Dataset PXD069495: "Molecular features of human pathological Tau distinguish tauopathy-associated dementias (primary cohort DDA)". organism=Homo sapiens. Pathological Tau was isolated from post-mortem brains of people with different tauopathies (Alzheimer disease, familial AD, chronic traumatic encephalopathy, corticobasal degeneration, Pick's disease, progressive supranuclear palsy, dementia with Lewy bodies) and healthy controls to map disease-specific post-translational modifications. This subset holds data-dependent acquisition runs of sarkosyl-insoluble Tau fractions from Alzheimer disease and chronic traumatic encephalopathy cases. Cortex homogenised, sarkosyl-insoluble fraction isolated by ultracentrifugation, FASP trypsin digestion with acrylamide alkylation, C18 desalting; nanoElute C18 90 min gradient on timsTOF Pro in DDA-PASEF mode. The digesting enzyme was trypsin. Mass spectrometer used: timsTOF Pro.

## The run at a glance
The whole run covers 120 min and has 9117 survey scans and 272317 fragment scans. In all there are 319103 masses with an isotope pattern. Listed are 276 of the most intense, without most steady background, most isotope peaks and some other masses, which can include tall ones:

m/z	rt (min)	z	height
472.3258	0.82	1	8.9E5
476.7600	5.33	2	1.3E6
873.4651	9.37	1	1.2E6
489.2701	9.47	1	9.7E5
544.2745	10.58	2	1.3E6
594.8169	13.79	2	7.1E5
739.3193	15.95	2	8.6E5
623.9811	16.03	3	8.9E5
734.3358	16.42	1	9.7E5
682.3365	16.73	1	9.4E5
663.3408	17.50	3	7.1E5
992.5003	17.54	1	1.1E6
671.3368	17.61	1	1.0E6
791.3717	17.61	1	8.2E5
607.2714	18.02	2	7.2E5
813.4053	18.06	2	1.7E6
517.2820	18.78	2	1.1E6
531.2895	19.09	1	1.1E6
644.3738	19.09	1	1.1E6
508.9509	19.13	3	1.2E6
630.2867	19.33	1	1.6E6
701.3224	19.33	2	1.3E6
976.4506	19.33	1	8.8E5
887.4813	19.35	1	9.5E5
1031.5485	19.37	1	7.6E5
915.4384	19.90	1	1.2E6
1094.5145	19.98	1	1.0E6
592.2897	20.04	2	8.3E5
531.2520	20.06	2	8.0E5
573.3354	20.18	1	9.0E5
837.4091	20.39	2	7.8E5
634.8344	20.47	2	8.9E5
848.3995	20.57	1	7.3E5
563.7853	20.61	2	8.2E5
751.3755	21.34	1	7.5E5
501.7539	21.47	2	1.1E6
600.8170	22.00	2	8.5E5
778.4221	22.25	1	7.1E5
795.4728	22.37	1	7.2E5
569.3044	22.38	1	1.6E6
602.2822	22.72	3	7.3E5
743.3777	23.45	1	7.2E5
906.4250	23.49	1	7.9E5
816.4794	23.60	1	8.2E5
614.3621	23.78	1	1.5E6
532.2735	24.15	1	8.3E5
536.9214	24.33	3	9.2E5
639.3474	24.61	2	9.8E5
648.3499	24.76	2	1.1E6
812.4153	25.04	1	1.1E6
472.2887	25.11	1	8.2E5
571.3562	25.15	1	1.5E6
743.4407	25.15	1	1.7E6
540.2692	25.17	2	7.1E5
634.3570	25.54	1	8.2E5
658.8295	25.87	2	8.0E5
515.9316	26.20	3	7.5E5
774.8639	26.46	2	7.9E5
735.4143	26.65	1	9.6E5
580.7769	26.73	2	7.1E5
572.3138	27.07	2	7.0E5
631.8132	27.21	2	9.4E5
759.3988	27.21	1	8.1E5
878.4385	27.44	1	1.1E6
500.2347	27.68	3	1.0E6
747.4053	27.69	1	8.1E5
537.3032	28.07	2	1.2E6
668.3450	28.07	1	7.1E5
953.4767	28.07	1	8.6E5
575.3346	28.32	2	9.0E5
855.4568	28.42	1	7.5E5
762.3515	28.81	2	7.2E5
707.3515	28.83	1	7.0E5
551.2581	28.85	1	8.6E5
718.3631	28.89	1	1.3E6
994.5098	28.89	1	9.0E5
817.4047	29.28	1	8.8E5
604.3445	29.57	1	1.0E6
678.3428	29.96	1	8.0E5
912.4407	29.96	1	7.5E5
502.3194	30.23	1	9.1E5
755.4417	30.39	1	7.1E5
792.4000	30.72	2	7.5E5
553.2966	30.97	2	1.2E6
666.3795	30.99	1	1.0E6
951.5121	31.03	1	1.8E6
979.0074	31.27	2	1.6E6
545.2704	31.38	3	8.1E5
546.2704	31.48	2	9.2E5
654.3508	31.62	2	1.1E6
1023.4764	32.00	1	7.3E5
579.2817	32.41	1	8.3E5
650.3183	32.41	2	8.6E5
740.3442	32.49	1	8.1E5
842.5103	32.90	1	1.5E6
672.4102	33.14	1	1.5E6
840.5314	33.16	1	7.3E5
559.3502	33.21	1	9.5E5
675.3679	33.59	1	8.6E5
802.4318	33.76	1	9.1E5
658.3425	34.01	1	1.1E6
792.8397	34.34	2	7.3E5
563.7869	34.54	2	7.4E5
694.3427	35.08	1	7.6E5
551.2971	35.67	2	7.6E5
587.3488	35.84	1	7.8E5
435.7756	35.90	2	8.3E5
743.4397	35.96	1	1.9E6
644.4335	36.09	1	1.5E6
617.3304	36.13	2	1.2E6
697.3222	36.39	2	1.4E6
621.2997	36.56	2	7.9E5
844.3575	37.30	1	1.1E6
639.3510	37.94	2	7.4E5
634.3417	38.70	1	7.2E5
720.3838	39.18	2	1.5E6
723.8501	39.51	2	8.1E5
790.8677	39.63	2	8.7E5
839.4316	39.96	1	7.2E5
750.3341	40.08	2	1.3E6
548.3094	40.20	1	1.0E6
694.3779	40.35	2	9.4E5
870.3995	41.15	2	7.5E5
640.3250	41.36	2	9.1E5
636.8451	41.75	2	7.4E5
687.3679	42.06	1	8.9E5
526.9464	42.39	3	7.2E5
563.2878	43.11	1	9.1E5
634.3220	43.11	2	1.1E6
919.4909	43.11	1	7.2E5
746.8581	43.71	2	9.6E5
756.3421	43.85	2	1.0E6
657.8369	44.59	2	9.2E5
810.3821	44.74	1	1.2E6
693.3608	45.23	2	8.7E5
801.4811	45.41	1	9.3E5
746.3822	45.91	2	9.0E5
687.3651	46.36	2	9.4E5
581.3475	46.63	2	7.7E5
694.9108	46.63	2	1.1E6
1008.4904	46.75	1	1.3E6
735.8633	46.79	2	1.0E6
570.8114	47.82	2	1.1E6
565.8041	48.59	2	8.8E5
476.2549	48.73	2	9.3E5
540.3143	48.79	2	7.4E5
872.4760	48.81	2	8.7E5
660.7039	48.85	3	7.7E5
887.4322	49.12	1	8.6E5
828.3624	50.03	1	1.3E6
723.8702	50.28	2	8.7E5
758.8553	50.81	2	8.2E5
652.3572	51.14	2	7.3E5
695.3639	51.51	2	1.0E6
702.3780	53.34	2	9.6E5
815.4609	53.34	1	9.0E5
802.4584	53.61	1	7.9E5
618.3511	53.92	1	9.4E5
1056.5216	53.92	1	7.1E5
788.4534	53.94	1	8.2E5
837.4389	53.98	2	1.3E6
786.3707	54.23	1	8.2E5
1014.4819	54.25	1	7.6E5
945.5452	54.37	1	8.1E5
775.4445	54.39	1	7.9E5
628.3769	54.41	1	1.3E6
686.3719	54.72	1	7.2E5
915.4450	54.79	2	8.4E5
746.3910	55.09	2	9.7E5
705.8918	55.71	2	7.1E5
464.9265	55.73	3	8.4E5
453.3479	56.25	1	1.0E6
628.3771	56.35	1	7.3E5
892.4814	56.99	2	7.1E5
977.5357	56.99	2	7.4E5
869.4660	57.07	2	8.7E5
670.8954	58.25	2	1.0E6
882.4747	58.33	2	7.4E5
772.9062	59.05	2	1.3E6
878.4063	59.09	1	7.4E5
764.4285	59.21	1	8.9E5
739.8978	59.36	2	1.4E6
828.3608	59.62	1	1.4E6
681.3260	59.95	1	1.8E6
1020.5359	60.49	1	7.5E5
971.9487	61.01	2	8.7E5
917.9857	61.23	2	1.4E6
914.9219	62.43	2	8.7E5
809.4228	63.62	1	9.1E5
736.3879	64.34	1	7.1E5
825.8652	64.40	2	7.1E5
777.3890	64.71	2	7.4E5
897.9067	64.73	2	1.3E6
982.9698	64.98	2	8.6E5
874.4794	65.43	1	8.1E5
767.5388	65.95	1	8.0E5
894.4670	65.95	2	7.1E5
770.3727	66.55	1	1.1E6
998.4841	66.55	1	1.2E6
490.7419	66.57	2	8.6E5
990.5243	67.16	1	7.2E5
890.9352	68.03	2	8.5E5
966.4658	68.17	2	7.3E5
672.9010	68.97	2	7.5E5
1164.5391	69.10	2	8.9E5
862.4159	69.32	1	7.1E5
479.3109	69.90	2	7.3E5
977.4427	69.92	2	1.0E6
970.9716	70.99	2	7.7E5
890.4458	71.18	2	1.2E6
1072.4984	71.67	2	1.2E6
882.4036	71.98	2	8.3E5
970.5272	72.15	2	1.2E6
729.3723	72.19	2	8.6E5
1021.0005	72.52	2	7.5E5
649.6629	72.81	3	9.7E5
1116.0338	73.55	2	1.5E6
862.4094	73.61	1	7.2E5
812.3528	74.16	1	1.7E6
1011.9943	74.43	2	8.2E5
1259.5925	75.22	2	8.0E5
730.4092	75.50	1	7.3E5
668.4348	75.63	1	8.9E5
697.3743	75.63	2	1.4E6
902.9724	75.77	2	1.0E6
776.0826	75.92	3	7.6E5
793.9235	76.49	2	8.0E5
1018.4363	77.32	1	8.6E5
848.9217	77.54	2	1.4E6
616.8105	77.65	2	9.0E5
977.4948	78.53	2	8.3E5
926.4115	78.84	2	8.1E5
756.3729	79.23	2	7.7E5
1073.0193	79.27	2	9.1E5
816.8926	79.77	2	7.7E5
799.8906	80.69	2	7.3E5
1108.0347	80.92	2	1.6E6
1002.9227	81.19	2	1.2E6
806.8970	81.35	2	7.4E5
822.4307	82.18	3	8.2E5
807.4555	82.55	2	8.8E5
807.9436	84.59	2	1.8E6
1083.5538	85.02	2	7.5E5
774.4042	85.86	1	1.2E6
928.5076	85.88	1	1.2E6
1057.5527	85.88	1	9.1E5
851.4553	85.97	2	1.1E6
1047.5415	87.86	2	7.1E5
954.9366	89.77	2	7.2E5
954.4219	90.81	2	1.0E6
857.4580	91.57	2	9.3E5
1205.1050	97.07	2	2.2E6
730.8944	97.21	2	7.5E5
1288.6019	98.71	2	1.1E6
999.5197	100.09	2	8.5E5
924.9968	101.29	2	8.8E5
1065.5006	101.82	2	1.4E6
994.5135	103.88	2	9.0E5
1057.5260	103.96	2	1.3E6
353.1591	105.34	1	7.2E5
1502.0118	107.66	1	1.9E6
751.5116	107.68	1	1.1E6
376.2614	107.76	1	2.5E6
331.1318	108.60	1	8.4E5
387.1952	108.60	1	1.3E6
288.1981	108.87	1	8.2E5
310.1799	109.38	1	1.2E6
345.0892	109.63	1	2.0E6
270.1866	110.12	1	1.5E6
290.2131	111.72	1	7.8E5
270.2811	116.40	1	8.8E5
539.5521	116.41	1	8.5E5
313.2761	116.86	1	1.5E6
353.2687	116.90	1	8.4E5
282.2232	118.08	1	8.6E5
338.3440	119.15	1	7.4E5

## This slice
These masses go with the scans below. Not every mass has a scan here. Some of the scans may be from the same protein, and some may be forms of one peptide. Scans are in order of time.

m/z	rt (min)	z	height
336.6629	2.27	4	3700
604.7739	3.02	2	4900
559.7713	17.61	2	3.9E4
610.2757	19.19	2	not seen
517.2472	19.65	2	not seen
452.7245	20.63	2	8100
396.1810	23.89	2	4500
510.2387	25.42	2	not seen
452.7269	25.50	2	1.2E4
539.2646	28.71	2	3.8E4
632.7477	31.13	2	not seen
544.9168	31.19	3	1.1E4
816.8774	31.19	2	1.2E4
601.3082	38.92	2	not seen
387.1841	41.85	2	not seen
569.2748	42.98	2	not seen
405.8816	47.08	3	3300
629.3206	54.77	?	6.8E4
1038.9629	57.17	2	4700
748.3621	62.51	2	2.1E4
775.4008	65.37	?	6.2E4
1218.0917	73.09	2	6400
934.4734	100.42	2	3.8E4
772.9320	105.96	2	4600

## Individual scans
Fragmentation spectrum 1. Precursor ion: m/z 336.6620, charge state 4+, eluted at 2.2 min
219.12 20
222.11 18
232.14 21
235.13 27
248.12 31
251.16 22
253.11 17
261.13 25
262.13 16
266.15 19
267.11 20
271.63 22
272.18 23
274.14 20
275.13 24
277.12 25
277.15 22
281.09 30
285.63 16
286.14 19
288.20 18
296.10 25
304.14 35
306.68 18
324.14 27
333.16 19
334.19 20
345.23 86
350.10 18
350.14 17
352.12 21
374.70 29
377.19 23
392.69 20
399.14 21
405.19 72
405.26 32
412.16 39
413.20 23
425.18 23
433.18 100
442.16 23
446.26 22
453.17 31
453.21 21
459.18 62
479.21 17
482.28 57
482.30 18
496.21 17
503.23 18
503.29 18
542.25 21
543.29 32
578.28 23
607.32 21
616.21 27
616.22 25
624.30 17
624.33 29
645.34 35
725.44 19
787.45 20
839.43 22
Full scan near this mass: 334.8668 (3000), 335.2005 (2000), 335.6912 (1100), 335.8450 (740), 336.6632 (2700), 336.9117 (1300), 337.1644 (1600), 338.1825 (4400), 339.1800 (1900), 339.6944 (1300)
Candidate: SNPSSPEIC[Propionamide]PNK 30%
Fragment annotation: 645.34 y5; 262.13 y9++++

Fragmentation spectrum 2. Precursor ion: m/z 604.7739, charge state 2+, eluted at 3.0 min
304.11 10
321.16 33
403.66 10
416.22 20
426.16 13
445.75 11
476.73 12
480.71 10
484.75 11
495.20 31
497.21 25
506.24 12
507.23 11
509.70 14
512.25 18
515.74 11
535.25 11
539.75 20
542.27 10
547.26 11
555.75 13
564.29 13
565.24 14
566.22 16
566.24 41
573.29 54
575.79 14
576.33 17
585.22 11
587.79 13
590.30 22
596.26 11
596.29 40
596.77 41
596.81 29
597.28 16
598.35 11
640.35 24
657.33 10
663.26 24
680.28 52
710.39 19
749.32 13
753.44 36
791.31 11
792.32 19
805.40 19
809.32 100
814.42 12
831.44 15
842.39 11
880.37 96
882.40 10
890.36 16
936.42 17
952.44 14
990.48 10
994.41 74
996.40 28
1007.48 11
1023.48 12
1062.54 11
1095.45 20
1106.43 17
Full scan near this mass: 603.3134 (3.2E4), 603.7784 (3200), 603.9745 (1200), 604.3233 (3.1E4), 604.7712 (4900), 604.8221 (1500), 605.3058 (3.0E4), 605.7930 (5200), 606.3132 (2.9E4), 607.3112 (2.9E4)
Candidate: LTNAENAC[Propionamide]C[Propionamide]K 99%
Fragment annotation: 321.16 y2; 495.20 y3; 566.24 y4; 680.28 y5; 809.32 y6; 880.37 y7; 994.41 y8; 1095.45 y9; 663.26 y5-NH3; 791.31 y6-H2O; 596.26 precursor-NH3++

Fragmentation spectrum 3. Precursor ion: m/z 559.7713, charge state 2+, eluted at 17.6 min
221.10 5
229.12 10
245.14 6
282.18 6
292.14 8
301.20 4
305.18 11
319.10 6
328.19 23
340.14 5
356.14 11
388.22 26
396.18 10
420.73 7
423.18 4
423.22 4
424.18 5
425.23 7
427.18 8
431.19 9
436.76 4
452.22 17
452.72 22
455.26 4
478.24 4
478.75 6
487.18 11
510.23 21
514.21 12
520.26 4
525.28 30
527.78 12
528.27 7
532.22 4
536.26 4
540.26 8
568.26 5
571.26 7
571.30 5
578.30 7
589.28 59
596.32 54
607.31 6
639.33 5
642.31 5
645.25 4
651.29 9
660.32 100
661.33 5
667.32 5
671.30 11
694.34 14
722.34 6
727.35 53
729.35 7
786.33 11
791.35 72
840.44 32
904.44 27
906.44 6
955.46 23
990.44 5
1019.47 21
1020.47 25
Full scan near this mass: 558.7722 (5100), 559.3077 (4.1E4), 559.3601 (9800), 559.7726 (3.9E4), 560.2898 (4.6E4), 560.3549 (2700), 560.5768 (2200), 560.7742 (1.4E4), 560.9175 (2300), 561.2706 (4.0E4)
Candidate: VDLMAHM[Oxidation]ASK 99%
Fragment annotation: 305.18 y3; 452.22 y4; 589.28 y5; 660.32 y6; 791.35 y7; 396.18 y7++; 904.44 y8; 452.72 y8++; 1019.47 y9; 510.23 y9++; 328.19 b3; 667.32 b6; 388.22 y4-CH4SO; 525.28 y5-CH4SO; 571.26 y5-H2O; 596.32 y6-CH4SO; 642.31 y6-H2O; 727.35 y7-CH4SO; 840.44 y8-CH4SO; 955.46 y9-CH4SO; 478.24 y9-CH4SO++; 639.33 a6; 527.78 precursor-CH4SO++; 340.14 MAH internal; 356.14 AHM[Oxidation] internal; 427.18 AHM[Oxidation]A internal; 431.19 DLMA internal; 487.18 MAHM[Oxidation] internal; 1020.47 y9 isotope

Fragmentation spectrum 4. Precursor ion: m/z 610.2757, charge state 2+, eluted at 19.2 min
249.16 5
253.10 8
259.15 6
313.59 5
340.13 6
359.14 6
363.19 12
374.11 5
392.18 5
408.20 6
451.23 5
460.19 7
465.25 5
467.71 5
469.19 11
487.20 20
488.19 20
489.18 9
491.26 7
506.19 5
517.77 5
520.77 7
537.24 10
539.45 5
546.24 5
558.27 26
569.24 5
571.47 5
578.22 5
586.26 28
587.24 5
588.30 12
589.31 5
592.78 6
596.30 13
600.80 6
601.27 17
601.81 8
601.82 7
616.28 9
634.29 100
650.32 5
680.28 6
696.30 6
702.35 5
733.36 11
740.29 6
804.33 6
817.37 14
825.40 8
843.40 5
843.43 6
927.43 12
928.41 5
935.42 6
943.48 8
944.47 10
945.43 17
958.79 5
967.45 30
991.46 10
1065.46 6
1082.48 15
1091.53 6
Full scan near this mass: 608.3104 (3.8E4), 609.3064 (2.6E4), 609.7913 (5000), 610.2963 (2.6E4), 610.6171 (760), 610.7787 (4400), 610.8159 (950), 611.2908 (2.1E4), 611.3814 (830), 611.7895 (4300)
Candidate: HDSFVPC[Propionamide]SEK 99%
Fragment annotation: 363.19 y3; 537.24 y4; 634.29 y5; 733.36 y6; 967.45 y8; 1082.48 y9; 253.10 b2; 340.13 b3; 487.20 b4; 586.26 b5; 616.28 y5-H2O; 1065.46 y9-NH3; 469.19 b4-H2O; 558.27 a5; 601.27 precursor-H2O++

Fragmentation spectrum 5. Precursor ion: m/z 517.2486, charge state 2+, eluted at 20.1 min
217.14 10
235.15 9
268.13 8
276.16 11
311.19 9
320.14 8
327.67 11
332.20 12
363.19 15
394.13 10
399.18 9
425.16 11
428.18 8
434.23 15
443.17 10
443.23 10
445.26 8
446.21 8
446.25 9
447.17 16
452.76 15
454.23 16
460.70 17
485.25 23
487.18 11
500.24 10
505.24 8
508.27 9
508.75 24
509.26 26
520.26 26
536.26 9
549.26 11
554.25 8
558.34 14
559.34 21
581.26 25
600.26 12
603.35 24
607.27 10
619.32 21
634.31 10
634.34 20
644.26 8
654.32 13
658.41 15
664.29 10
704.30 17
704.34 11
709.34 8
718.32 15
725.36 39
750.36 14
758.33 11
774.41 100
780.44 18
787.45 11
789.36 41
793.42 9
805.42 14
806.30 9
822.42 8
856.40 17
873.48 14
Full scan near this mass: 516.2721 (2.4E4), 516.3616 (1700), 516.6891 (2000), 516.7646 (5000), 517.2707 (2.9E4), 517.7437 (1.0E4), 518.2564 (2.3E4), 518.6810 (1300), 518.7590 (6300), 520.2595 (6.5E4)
Candidate: LMAHM[Oxidation]ASKE 99%
Fragment annotation: 276.16 y2; 363.19 y3; 434.23 y4; 581.26 y5; 718.32 y6; 789.36 y7; 460.70 y8++; 600.26 b5; 758.33 b7; 654.32 y6-CH4SO; 725.36 y7-CH4SO; 856.40 y8-CH4SO; 217.14 a2; 485.25 precursor-CH4SO++

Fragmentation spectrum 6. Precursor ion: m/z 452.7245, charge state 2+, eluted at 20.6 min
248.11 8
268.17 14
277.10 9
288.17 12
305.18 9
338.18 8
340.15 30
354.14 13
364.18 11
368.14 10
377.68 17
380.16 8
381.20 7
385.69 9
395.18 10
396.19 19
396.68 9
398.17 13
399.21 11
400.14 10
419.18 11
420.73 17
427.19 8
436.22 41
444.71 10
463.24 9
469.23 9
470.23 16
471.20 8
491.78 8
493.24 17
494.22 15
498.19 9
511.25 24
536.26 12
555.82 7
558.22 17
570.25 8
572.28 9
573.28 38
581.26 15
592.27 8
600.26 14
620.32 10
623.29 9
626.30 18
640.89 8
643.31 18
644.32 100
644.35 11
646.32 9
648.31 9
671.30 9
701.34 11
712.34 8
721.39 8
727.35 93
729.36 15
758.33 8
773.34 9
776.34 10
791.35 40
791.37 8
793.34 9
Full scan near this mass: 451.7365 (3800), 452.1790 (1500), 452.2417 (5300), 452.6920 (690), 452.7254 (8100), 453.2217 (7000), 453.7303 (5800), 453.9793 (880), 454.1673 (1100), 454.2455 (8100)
Relative to scan 5, the neutral mass is about 129.05 Da lighter. Shared peaks include scan 5's b5 and b7. Shifted by that mass: scan 5's y4 to 305.18 (y3 here).
Candidate: LM[Oxidation]AHMASK 99%
Fragment annotation: 305.18 y3; 436.22 y4; 573.28 y5; 644.32 y6; 791.35 y7; 469.23 b4; 600.26 b5; 671.30 b6; 758.33 b7; 626.30 y6-H2O; 727.35 y7-CH4SO; 773.34 y7-H2O; 268.17 b3-CH4SO; 536.26 b5-CH4SO; 643.31 a6

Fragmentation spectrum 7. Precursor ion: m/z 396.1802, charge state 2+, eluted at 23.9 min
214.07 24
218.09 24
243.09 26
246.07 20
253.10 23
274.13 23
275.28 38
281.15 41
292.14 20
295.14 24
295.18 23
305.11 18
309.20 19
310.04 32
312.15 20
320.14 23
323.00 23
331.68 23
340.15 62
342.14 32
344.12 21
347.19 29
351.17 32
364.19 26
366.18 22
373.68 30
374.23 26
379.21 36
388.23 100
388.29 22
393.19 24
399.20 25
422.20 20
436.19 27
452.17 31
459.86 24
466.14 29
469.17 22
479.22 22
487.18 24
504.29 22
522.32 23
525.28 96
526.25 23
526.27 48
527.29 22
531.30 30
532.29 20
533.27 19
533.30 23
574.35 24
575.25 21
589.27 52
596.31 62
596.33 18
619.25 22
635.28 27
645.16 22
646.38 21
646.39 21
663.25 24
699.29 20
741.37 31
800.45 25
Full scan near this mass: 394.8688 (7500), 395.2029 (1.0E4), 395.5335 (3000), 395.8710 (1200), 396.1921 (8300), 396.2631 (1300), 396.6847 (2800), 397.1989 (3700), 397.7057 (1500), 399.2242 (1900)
Candidate: no reliable match

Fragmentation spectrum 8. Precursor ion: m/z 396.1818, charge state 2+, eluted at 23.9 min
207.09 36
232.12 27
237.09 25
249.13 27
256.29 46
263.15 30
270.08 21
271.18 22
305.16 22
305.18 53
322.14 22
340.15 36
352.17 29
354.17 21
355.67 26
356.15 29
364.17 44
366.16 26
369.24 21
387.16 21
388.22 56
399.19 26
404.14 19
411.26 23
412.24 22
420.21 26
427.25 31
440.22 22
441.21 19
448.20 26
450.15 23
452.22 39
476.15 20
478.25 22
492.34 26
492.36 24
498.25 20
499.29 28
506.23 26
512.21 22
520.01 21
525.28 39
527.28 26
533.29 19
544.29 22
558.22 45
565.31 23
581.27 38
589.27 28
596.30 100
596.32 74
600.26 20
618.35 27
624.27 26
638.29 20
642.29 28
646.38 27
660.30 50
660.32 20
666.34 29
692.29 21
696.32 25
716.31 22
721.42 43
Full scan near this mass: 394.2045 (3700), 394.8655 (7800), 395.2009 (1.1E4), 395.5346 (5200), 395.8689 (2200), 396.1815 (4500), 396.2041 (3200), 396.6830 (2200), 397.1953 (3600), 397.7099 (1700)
Against scan 3, this peptide measures about 327.18 Da lighter. Recurring here: that scan's y3, y4, y5 and y6. Shifted by that mass: that scan's b6 to 340.15 (b3 here).
Candidate: MAHM[Oxidation]ASK 75%
Fragment annotation: 305.18 y3; 452.22 y4; 589.27 y5; 660.32 y6; 340.15 b3; 558.22 b5; 525.28 y5-CH4SO; 596.32 y6-CH4SO; 322.14 b3-H2O

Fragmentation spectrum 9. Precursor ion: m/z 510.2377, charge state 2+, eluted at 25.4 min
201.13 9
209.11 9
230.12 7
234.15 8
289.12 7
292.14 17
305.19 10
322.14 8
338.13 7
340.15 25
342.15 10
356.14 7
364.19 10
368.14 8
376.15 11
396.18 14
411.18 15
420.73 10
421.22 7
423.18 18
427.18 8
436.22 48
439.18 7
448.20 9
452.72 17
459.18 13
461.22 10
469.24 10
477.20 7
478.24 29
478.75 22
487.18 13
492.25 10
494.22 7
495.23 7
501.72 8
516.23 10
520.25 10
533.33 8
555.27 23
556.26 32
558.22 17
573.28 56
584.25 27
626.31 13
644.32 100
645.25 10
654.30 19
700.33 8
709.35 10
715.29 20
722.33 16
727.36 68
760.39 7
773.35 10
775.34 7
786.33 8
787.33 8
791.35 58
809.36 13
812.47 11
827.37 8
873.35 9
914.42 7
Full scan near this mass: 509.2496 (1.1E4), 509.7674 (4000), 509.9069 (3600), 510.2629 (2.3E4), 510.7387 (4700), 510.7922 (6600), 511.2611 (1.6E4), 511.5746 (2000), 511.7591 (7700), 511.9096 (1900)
Compared with scan 3, the neutral mass is about 99.07 Da lighter. Recurring here: that scan's y3, y7, y7++ and y8++.
Candidate: DLM[Oxidation]AHMASK 99%
Fragment annotation: 234.15 y2; 305.19 y3; 436.22 y4; 573.28 y5; 644.32 y6; 791.35 y7; 396.18 y7++; 452.72 y8++; 376.15 b3; 584.25 b5; 715.29 b6; 786.33 b7; 873.35 b8; 555.27 y5-H2O; 556.26 y5-NH3; 626.31 y6-H2O; 727.36 y7-CH4SO; 773.35 y7-H2O; 364.19 y7-CH4SO++; 722.33 b7-CH4SO; 201.13 a2; 478.24 precursor-CH4SO++; 501.72 precursor-NH3++; 340.15 AHM internal; 411.18 AHMA internal; 427.18 HMAS internal; 487.18 M[Oxidation]AHM internal

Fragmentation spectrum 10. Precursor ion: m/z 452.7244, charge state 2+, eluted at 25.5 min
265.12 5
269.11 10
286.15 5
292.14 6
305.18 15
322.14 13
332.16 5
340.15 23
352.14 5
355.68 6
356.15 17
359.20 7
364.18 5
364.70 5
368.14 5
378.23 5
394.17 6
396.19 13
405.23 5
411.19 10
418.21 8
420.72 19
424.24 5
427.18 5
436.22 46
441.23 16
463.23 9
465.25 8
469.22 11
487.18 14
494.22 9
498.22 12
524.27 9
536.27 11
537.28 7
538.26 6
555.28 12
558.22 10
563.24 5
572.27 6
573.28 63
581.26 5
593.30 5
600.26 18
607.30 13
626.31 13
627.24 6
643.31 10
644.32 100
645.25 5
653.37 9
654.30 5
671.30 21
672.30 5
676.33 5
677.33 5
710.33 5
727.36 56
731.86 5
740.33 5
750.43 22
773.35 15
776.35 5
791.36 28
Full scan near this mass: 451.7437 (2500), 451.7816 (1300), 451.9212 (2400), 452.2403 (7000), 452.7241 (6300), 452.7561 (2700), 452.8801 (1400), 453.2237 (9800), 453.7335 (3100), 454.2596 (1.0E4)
Same precursor as scan 6, but 5 min later. The peaks in common include scan 6's b4, b5, b6, y3, y4, y5, y6 and y7.
Candidate: LM[Oxidation]AHMASK 99%
Fragment annotation: 305.18 y3; 436.22 y4; 573.28 y5; 644.32 y6; 791.36 y7; 396.19 y7++; 332.16 b3; 469.22 b4; 600.26 b5; 671.30 b6; 418.21 y4-H2O; 555.28 y5-H2O; 626.31 y6-H2O; 727.36 y7-CH4SO; 773.35 y7-H2O; 364.18 y7-CH4SO++; 405.23 b4-CH4SO; 536.27 b5-CH4SO; 607.30 b6-CH4SO; 740.33 b7-H2O; 441.23 a4; 643.31 a6; 420.72 precursor-CH4SO++; 340.15 AHM internal; 427.18 HMAS internal; 487.18 M[Oxidation]AHM internal

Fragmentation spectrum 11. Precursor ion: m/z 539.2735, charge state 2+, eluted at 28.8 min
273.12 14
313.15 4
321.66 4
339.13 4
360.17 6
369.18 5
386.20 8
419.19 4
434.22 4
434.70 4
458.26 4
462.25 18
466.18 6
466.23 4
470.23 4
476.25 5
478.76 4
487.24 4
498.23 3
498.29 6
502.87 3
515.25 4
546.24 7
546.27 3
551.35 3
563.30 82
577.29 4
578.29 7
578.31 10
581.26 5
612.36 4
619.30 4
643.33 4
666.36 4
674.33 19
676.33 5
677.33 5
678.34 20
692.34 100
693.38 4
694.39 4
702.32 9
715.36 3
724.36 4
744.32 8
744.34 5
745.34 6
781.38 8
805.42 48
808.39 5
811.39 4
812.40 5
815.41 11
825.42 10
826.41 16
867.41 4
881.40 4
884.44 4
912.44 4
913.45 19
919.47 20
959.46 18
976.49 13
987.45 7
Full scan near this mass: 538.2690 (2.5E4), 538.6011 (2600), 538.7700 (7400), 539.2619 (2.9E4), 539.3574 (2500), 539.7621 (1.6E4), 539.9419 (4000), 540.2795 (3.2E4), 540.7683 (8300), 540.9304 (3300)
Candidate: TGNLETC[Propionamide]LR 99%
Fragment annotation: 462.25 y3; 563.30 y4; 692.34 y5; 805.42 y6; 919.47 y7; 976.49 y8; 273.12 b3; 386.20 b4; 515.25 b5; 546.27 y4-NH3; 674.33 y5-H2O; 959.46 y8-NH3; 369.18 b4-NH3; 498.23 b5-NH3

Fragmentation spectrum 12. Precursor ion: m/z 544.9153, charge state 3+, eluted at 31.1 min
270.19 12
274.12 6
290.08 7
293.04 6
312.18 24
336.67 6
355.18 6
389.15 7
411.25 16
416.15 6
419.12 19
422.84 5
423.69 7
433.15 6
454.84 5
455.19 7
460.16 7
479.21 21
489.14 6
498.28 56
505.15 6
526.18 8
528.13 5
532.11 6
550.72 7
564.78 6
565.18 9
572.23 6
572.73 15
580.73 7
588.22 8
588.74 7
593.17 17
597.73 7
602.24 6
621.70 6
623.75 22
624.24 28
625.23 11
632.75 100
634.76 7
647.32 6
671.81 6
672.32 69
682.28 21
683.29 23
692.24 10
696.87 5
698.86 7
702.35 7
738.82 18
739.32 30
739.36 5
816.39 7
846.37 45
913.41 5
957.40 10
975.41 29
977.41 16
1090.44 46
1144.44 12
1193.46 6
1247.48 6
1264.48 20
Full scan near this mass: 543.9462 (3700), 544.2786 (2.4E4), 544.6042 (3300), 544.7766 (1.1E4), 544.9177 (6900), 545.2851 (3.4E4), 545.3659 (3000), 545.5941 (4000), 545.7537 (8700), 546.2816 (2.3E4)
Candidate: GVLVC[Propionamide]DEC[Propionamide]C[Propionamide]SVHR 99%
Fragment annotation: 312.18 y2; 411.25 y3; 498.28 y4; 672.32 y5; 336.67 y5++; 846.37 y6; 423.69 y6++; 975.41 y7; 1090.44 y8; 1264.48 y9; 632.75 y9++; 682.28 y10++; 455.19 y10+++; 738.82 y11++; 957.40 y7-H2O; 479.21 y7-H2O++; 623.75 y9-H2O++; 624.24 y9-NH3++; 274.12 VC[Propionamide] internal; 290.08 C[Propionamide]D internal; 389.15 VC[Propionamide]D internal; 419.12 C[Propionamide]DE internal; 593.17 C[Propionamide]DEC[Propionamide] internal; 739.32 y11++ isotope

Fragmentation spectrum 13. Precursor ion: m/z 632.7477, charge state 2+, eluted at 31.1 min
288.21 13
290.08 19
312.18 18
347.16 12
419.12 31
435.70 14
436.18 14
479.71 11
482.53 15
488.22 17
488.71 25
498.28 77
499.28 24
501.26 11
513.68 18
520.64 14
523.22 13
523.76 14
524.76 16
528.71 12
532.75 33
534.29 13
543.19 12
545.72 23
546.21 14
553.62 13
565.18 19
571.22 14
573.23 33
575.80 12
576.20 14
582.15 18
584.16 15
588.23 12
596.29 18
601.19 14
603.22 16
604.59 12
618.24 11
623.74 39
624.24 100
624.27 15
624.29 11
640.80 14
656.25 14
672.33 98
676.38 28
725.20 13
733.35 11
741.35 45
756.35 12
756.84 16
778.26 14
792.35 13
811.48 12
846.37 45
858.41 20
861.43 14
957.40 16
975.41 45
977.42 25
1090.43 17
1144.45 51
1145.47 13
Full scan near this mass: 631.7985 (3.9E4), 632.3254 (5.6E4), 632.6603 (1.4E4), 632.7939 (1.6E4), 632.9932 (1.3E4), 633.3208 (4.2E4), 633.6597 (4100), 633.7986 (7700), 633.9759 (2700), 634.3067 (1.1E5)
Relative to scan 12, the neutral mass is about 368.24 Da lighter. Recurring here: scan 12's y2, y4, y5, y6, y7 and y8.
Candidate: C[Propionamide]DEC[Propionamide]C[Propionamide]SVHR 99%
Fragment annotation: 312.18 y2; 498.28 y4; 672.33 y5; 846.37 y6; 975.41 y7; 488.22 y7++; 1090.43 y8; 545.72 y8++; 290.08 b2; 419.12 b3; 957.40 y7-H2O; 623.74 precursor-H2O++; 624.24 precursor-NH3++; 565.18 EC[Propionamide]C[Propionamide]S internal

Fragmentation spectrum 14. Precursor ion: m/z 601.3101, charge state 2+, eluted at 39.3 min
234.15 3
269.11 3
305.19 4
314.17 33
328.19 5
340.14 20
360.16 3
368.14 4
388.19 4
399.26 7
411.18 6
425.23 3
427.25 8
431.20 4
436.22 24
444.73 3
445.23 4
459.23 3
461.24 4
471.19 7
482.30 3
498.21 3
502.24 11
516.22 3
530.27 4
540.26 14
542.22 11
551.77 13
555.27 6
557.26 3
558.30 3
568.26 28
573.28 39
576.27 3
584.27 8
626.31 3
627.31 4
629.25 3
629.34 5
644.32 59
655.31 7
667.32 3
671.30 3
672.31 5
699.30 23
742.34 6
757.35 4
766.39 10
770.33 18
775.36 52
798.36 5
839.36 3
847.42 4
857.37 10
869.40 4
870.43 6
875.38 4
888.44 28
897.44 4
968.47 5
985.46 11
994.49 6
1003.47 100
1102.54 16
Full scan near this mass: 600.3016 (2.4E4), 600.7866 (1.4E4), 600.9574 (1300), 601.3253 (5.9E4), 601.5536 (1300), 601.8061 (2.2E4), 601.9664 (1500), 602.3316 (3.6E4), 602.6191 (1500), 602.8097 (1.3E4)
Relative to scan 3, the neutral mass is about 83.08 Da heavier. Shared peaks include that scan's y3. Shifted by that mass, divided by the ion's charge: that scan's y9 to 1102.54 (y10 here), y9++ to 551.77 (y10++ here).
Candidate: VVDLMAHMASK 99%
Fragment annotation: 234.15 y2; 305.19 y3; 436.22 y4; 573.28 y5; 644.32 y6; 775.36 y7; 388.19 y7++; 888.44 y8; 444.73 y8++; 1003.47 y9; 502.24 y9++; 1102.54 y10; 551.77 y10++; 314.17 b3; 427.25 b4; 558.30 b5; 629.34 b6; 766.39 b7; 897.44 b8; 968.47 b9; 555.27 y5-H2O; 626.31 y6-H2O; 757.35 y7-H2O; 870.43 y8-H2O; 985.46 y9-H2O; 399.26 a4; 269.11 HM internal; 328.19 VDL internal; 340.14 MAH internal; 360.16 DLM internal; 411.18 AHMA internal; 459.23 VDLM internal; 471.19 MAHM internal

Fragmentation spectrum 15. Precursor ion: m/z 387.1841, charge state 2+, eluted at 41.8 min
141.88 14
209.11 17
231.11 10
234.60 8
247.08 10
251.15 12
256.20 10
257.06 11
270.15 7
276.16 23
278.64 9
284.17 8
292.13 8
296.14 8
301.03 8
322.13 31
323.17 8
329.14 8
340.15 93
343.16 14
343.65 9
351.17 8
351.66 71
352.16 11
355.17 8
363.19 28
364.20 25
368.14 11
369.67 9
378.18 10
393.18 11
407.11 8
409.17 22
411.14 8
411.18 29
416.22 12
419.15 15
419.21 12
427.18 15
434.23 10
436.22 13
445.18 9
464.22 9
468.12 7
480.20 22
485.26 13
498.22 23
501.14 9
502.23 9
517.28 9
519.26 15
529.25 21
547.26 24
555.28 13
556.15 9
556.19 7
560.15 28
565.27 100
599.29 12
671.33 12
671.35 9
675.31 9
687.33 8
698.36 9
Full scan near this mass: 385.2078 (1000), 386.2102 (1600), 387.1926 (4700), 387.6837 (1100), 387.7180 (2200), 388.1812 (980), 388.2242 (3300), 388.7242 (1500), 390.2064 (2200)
Relative to scan 5, this peptide measures about 260.13 Da lighter. Shared peaks include scan 5's y2, y3 and y4. Shifted by that mass: scan 5's b7 to 498.22 (b5 here).
Candidate: AHMASKE 95%
Fragment annotation: 276.16 y2; 363.19 y3; 434.23 y4; 565.27 y5; 351.66 y6++; 209.11 b2; 340.15 b3; 411.18 b4; 498.22 b5; 416.22 y4-H2O; 547.26 y5-H2O; 343.16 y6-NH3++; 322.13 b3-H2O; 480.20 b5-H2O; 378.18 precursor-H2O++; 427.18 HMAS internal

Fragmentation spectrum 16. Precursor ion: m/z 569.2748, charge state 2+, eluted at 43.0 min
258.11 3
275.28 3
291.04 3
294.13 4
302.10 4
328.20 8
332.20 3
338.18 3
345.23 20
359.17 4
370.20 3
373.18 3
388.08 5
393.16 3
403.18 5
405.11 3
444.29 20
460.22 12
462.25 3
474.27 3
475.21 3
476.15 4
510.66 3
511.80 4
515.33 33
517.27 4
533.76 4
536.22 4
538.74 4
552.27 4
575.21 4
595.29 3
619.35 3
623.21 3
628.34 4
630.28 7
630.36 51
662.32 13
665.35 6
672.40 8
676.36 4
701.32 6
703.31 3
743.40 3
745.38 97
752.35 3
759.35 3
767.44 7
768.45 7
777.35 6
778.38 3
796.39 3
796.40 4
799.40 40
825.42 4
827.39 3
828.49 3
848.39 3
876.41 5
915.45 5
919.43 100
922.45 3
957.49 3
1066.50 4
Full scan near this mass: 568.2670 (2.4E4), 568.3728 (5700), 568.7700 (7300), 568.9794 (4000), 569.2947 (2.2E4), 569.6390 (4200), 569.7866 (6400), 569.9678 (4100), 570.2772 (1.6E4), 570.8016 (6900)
Candidate: AFC[Propionamide]DDAVGLR 99%
Fragment annotation: 345.23 y3; 444.29 y4; 515.33 y5; 630.36 y6; 745.38 y7; 919.43 y8; 460.22 y8++; 1066.50 y9; 533.76 y9++; 393.16 b3; 623.21 b5; 328.20 y3-NH3; 476.15 C[Propionamide]DDA internal

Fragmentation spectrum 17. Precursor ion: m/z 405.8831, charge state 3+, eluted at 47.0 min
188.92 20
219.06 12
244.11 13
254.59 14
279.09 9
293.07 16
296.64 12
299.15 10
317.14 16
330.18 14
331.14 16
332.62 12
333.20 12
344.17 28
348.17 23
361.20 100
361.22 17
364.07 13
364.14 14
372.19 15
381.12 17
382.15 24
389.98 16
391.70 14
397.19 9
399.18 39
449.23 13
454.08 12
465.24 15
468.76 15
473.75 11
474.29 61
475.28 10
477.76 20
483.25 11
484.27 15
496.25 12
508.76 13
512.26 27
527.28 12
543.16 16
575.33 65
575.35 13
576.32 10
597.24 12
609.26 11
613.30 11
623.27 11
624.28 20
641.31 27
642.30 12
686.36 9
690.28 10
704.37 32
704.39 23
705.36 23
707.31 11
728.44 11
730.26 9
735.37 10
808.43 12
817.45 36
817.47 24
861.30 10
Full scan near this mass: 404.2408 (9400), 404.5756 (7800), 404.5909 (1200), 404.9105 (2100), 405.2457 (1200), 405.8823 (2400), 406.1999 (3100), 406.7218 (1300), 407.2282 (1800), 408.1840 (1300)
Candidate: FNHLETIWR 99%
Fragment annotation: 361.20 y2; 474.29 y3; 575.33 y4; 704.37 y5; 817.45 y6; 477.76 y7++; 399.18 b3; 512.26 b4; 641.31 b5; 344.17 y2-NH3; 686.36 y5-H2O; 468.76 y7-H2O++; 244.11 b2-H2O; 382.15 b3-NH3; 624.28 b5-NH3; 484.27 a4

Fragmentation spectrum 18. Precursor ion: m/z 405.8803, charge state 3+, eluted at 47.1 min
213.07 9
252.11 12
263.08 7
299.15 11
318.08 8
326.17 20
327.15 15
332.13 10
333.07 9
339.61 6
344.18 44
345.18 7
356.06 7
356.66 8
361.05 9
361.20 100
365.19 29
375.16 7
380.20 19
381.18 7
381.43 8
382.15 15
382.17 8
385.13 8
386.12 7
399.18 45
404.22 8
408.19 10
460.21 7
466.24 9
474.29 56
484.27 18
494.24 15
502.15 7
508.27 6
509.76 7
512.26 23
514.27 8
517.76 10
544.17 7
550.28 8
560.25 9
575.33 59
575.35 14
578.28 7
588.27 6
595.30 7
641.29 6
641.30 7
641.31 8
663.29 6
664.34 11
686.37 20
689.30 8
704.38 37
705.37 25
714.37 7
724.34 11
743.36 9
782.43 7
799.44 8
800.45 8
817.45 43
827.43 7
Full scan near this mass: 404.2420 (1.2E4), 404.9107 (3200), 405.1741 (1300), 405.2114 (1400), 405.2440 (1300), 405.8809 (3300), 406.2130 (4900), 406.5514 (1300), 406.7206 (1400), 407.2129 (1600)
Same precursor as scan 17 and at about the same time. Recurring here: scan 17's b3, b4, b5, y2, y3, y4, y5 and y6.
Candidate: FNHLETIWR 99%
Fragment annotation: 361.20 y2; 474.29 y3; 575.33 y4; 704.38 y5; 817.45 y6; 399.18 b3; 512.26 b4; 641.31 b5; 344.18 y2-NH3; 686.37 y5-H2O; 799.44 y6-H2O; 382.15 b3-NH3; 724.34 b6-H2O; 484.27 a4; 252.11 NH internal; 365.19 NHL internal; 380.20 HLE internal; 494.24 NHLE internal

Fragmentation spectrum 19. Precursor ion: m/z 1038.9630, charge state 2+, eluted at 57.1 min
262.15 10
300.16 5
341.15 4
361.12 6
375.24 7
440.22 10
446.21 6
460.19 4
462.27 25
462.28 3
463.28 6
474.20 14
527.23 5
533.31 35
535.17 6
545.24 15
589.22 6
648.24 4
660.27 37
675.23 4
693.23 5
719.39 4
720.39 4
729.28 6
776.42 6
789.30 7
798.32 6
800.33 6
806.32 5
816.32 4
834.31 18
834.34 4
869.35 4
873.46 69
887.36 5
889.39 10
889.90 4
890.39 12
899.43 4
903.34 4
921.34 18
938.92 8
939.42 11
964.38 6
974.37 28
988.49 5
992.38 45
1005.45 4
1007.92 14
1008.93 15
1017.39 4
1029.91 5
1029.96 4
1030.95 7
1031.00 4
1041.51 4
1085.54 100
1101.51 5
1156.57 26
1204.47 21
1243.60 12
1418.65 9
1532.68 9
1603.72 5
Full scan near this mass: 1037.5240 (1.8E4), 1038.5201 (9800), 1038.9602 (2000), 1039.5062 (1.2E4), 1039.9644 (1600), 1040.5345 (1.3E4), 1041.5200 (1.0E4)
Candidate: AEVC[Propionamide]ADC[Propionamide]SAPDPGWASISR 99%
Fragment annotation: 262.15 y2; 375.24 y3; 462.27 y4; 533.31 y5; 719.39 y6; 776.42 y7; 873.46 y8; 988.49 y9; 1085.54 y10; 1156.57 y11; 1243.60 y12; 1532.68 y14; 1603.72 y15; 889.39 y16++; 938.92 y17++; 300.16 b3; 474.20 b4; 545.24 b5; 660.27 b6; 834.31 b7; 921.34 b8; 992.38 b9; 1204.47 b11; 527.23 b5-H2O; 903.34 b8-H2O; 974.37 b9-H2O; 446.21 a4; 806.32 a7; 964.38 a9; 1029.96 precursor-H2O++; 361.12 C[Propionamide]AD internal; 460.19 VC[Propionamide]AD internal; 939.42 y17++ isotope

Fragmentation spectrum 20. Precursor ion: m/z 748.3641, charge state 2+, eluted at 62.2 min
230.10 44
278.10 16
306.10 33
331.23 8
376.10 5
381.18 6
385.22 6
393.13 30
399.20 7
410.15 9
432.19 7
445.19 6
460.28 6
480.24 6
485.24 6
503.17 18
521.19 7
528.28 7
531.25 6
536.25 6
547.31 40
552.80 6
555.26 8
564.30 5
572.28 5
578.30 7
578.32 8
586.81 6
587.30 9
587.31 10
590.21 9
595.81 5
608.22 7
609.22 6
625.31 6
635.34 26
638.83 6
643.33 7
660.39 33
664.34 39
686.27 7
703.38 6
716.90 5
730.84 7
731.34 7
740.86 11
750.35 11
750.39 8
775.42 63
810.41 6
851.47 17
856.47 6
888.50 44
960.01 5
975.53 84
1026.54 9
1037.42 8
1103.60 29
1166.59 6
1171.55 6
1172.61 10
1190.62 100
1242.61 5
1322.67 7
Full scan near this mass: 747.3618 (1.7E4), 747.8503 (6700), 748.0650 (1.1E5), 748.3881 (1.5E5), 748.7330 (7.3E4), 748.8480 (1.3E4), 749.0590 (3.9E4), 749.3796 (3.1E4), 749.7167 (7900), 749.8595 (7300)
Candidate: C[Propionamide]MSQSLDLSELAK 99%
Fragment annotation: 331.23 y3; 460.28 y4; 547.31 y5; 660.39 y6; 775.42 y7; 888.50 y8; 975.53 y9; 1103.60 y10; 1190.62 y11; 595.81 y11++; 306.10 b2; 393.13 b3; 521.19 b4; 608.22 b5; 1172.61 y11-H2O; 586.81 y11-H2O++; 587.30 y11-NH3++; 503.17 b4-H2O; 590.21 b5-H2O; 278.10 a2; 445.19 DLSE internal

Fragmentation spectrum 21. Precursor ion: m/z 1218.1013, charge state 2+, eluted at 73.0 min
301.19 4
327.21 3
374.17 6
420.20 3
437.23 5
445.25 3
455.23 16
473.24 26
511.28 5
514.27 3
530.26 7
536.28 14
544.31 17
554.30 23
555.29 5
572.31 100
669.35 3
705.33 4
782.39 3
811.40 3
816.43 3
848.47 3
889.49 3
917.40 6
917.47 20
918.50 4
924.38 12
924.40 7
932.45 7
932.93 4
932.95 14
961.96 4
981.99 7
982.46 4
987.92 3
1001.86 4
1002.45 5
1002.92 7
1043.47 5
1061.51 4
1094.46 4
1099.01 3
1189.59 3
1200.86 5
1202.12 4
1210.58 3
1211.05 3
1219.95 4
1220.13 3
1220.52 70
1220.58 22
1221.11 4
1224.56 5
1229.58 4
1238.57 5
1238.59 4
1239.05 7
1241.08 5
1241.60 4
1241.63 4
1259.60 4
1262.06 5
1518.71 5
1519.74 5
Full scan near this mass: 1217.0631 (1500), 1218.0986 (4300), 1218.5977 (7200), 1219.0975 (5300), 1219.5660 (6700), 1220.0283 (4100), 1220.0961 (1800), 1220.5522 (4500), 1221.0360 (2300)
Candidate: GVSASAVPFTPSSPLLSC[Propionamide]SQEGSR 90%
Fragment annotation: 924.38 y8; 1518.71 y14; 932.45 y17++; 981.99 y18++; 1189.59 y23++; 473.24 b6; 572.31 b7; 669.35 b8; 816.43 b9; 917.47 b10; 1229.58 y11-H2O; 455.23 b6-H2O; 554.30 b7-H2O; 544.31 a7; 445.25 VPFT internal; 530.26 PFTPS internal; 932.95 y17++ isotope

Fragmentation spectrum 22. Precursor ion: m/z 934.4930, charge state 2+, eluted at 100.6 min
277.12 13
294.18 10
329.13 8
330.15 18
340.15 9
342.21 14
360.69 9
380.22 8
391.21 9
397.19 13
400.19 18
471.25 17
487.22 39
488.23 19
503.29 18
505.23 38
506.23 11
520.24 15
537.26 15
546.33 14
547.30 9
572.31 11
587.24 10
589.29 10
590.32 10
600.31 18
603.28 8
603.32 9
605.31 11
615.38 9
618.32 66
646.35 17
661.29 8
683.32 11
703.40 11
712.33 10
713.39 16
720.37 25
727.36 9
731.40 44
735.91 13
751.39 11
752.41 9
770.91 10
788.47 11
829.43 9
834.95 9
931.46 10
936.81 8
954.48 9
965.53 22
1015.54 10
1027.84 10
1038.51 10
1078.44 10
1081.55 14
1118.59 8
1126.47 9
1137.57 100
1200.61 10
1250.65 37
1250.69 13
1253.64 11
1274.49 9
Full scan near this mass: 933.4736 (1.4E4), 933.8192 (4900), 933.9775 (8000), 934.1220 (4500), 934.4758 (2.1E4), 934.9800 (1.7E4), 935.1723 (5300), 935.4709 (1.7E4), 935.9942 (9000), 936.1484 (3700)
Candidate: EFLDLLGDTITLQDFK 99%
Fragment annotation: 294.18 y2; 537.26 y4; 751.39 y6; 965.53 y8; 1137.57 y10; 1250.65 y11; 277.12 b2; 505.23 b4; 618.32 b5; 731.40 b6; 520.24 y4-NH3; 487.22 b4-H2O; 600.31 b5-H2O; 713.39 b6-H2O; 1200.61 b11-H2O; 590.32 a5; 703.40 a6

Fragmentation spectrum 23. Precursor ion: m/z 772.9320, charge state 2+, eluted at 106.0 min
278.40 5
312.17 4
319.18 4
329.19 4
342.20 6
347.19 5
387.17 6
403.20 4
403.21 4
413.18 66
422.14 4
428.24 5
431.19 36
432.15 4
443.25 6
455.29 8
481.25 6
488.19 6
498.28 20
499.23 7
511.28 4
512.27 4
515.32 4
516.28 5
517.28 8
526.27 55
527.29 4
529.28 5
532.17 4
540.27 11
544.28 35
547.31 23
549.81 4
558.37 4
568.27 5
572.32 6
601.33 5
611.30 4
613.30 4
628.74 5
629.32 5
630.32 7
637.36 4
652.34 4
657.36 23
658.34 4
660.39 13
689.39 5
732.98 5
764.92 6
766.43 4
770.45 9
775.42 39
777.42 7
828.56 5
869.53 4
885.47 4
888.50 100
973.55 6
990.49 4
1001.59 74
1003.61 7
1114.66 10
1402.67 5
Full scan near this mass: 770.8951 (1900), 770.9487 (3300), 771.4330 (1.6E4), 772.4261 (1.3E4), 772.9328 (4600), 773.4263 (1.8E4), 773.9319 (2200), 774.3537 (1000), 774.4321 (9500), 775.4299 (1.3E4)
Candidate: [Glu->pyro-Glu]-EFATLIIDILSEAK 75%
Fragment annotation: 347.19 y3; 547.31 y5; 660.39 y6; 775.42 y7; 888.50 y8; 1001.59 y9; 1114.66 y10; 431.19 b4; 544.28 b5; 657.36 b6; 770.45 b7; 885.47 b8; 413.18 b4-H2O; 526.27 b5-H2O; 403.20 a4; 516.28 a5; 342.20 IID internal; 443.25 ILSE internal; 455.29 LIID internal

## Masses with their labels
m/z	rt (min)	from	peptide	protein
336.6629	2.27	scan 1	SNPSSPEIC[Propionamide]PNK (only a guess)	RAP1GAP2, if the peptide is right
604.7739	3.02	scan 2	LTNAENAC[Propionamide]C[Propionamide]K	RAP1GAP2
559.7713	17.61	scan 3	VDLMAHM[Oxidation]ASK	GAPDH
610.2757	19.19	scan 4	HDSFVPC[Propionamide]SEK	GIT1
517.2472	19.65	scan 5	LMAHM[Oxidation]ASKE	GAPDH
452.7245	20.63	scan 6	LM[Oxidation]AHMASK	GAPDH
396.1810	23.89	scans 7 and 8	MAHM[Oxidation]ASK (uncertain)	GAPDH, if the peptide is right
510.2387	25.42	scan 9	DLM[Oxidation]AHMASK	GAPDH
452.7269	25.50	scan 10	LM[Oxidation]AHMASK	GAPDH
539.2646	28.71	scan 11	TGNLETC[Propionamide]LR	GIT1 (or a close relative)
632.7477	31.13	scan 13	C[Propionamide]DEC[Propionamide]C[Propionamide]SVHR	GIT1 (or a close relative)
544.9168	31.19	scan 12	GVLVC[Propionamide]DEC[Propionamide]C[Propionamide]SVHR	GIT1
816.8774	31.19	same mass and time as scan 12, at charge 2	GVLVC[Propionamide]DEC[Propionamide]C[Propionamide]SVHR	GIT1
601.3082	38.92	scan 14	VVDLMAHMASK	GAPDH
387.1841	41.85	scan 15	AHMASKE	GAPDH
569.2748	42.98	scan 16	AFC[Propionamide]DDAVGLR	RAP1GAP2
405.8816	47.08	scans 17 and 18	FNHLETIWR	COQ10B (or a close relative)
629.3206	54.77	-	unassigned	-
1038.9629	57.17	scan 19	AEVC[Propionamide]ADC[Propionamide]SAPDPGWASISR	GIT1
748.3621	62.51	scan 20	C[Propionamide]MSQSLDLSELAK	a variant or close relative of GIT1
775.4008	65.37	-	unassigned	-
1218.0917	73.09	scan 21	GVSASAVPFTPSSPLLSC[Propionamide]SQEGSR	GIT1
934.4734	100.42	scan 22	EFLDLLGDTITLQDFK	RAP1GAP2
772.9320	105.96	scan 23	[Glu->pyro-Glu]-EFATLIIDILSEAK (uncertain)	GIT1, if the peptide is right

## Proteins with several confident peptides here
- Scans 2, 16 and 22: 3 peptides of Rap1 GTPase-activating protein 2 (RAP1GAP2, Q684P5). These scans cover residues 226-235, 289-304 and 436-445 of its 730 residues. Scan 1 may belong here too.
- Scans 3, 5, 6, 9, 10, 14 and 15: 6 peptides of Glyceraldehyde-3-phosphate dehydrogenase (GAPDH, P04406). These scans cover residues 324-335 of its 335 residues. Scan 8 may belong here too.
- Scans 4, 11, 12, 13, 19, 20 and 21: 7 peptides of ARF GTPase-activating protein GIT1 (GIT1, Q9Y2X7) or of its close relatives. Scan 23 may belong here too.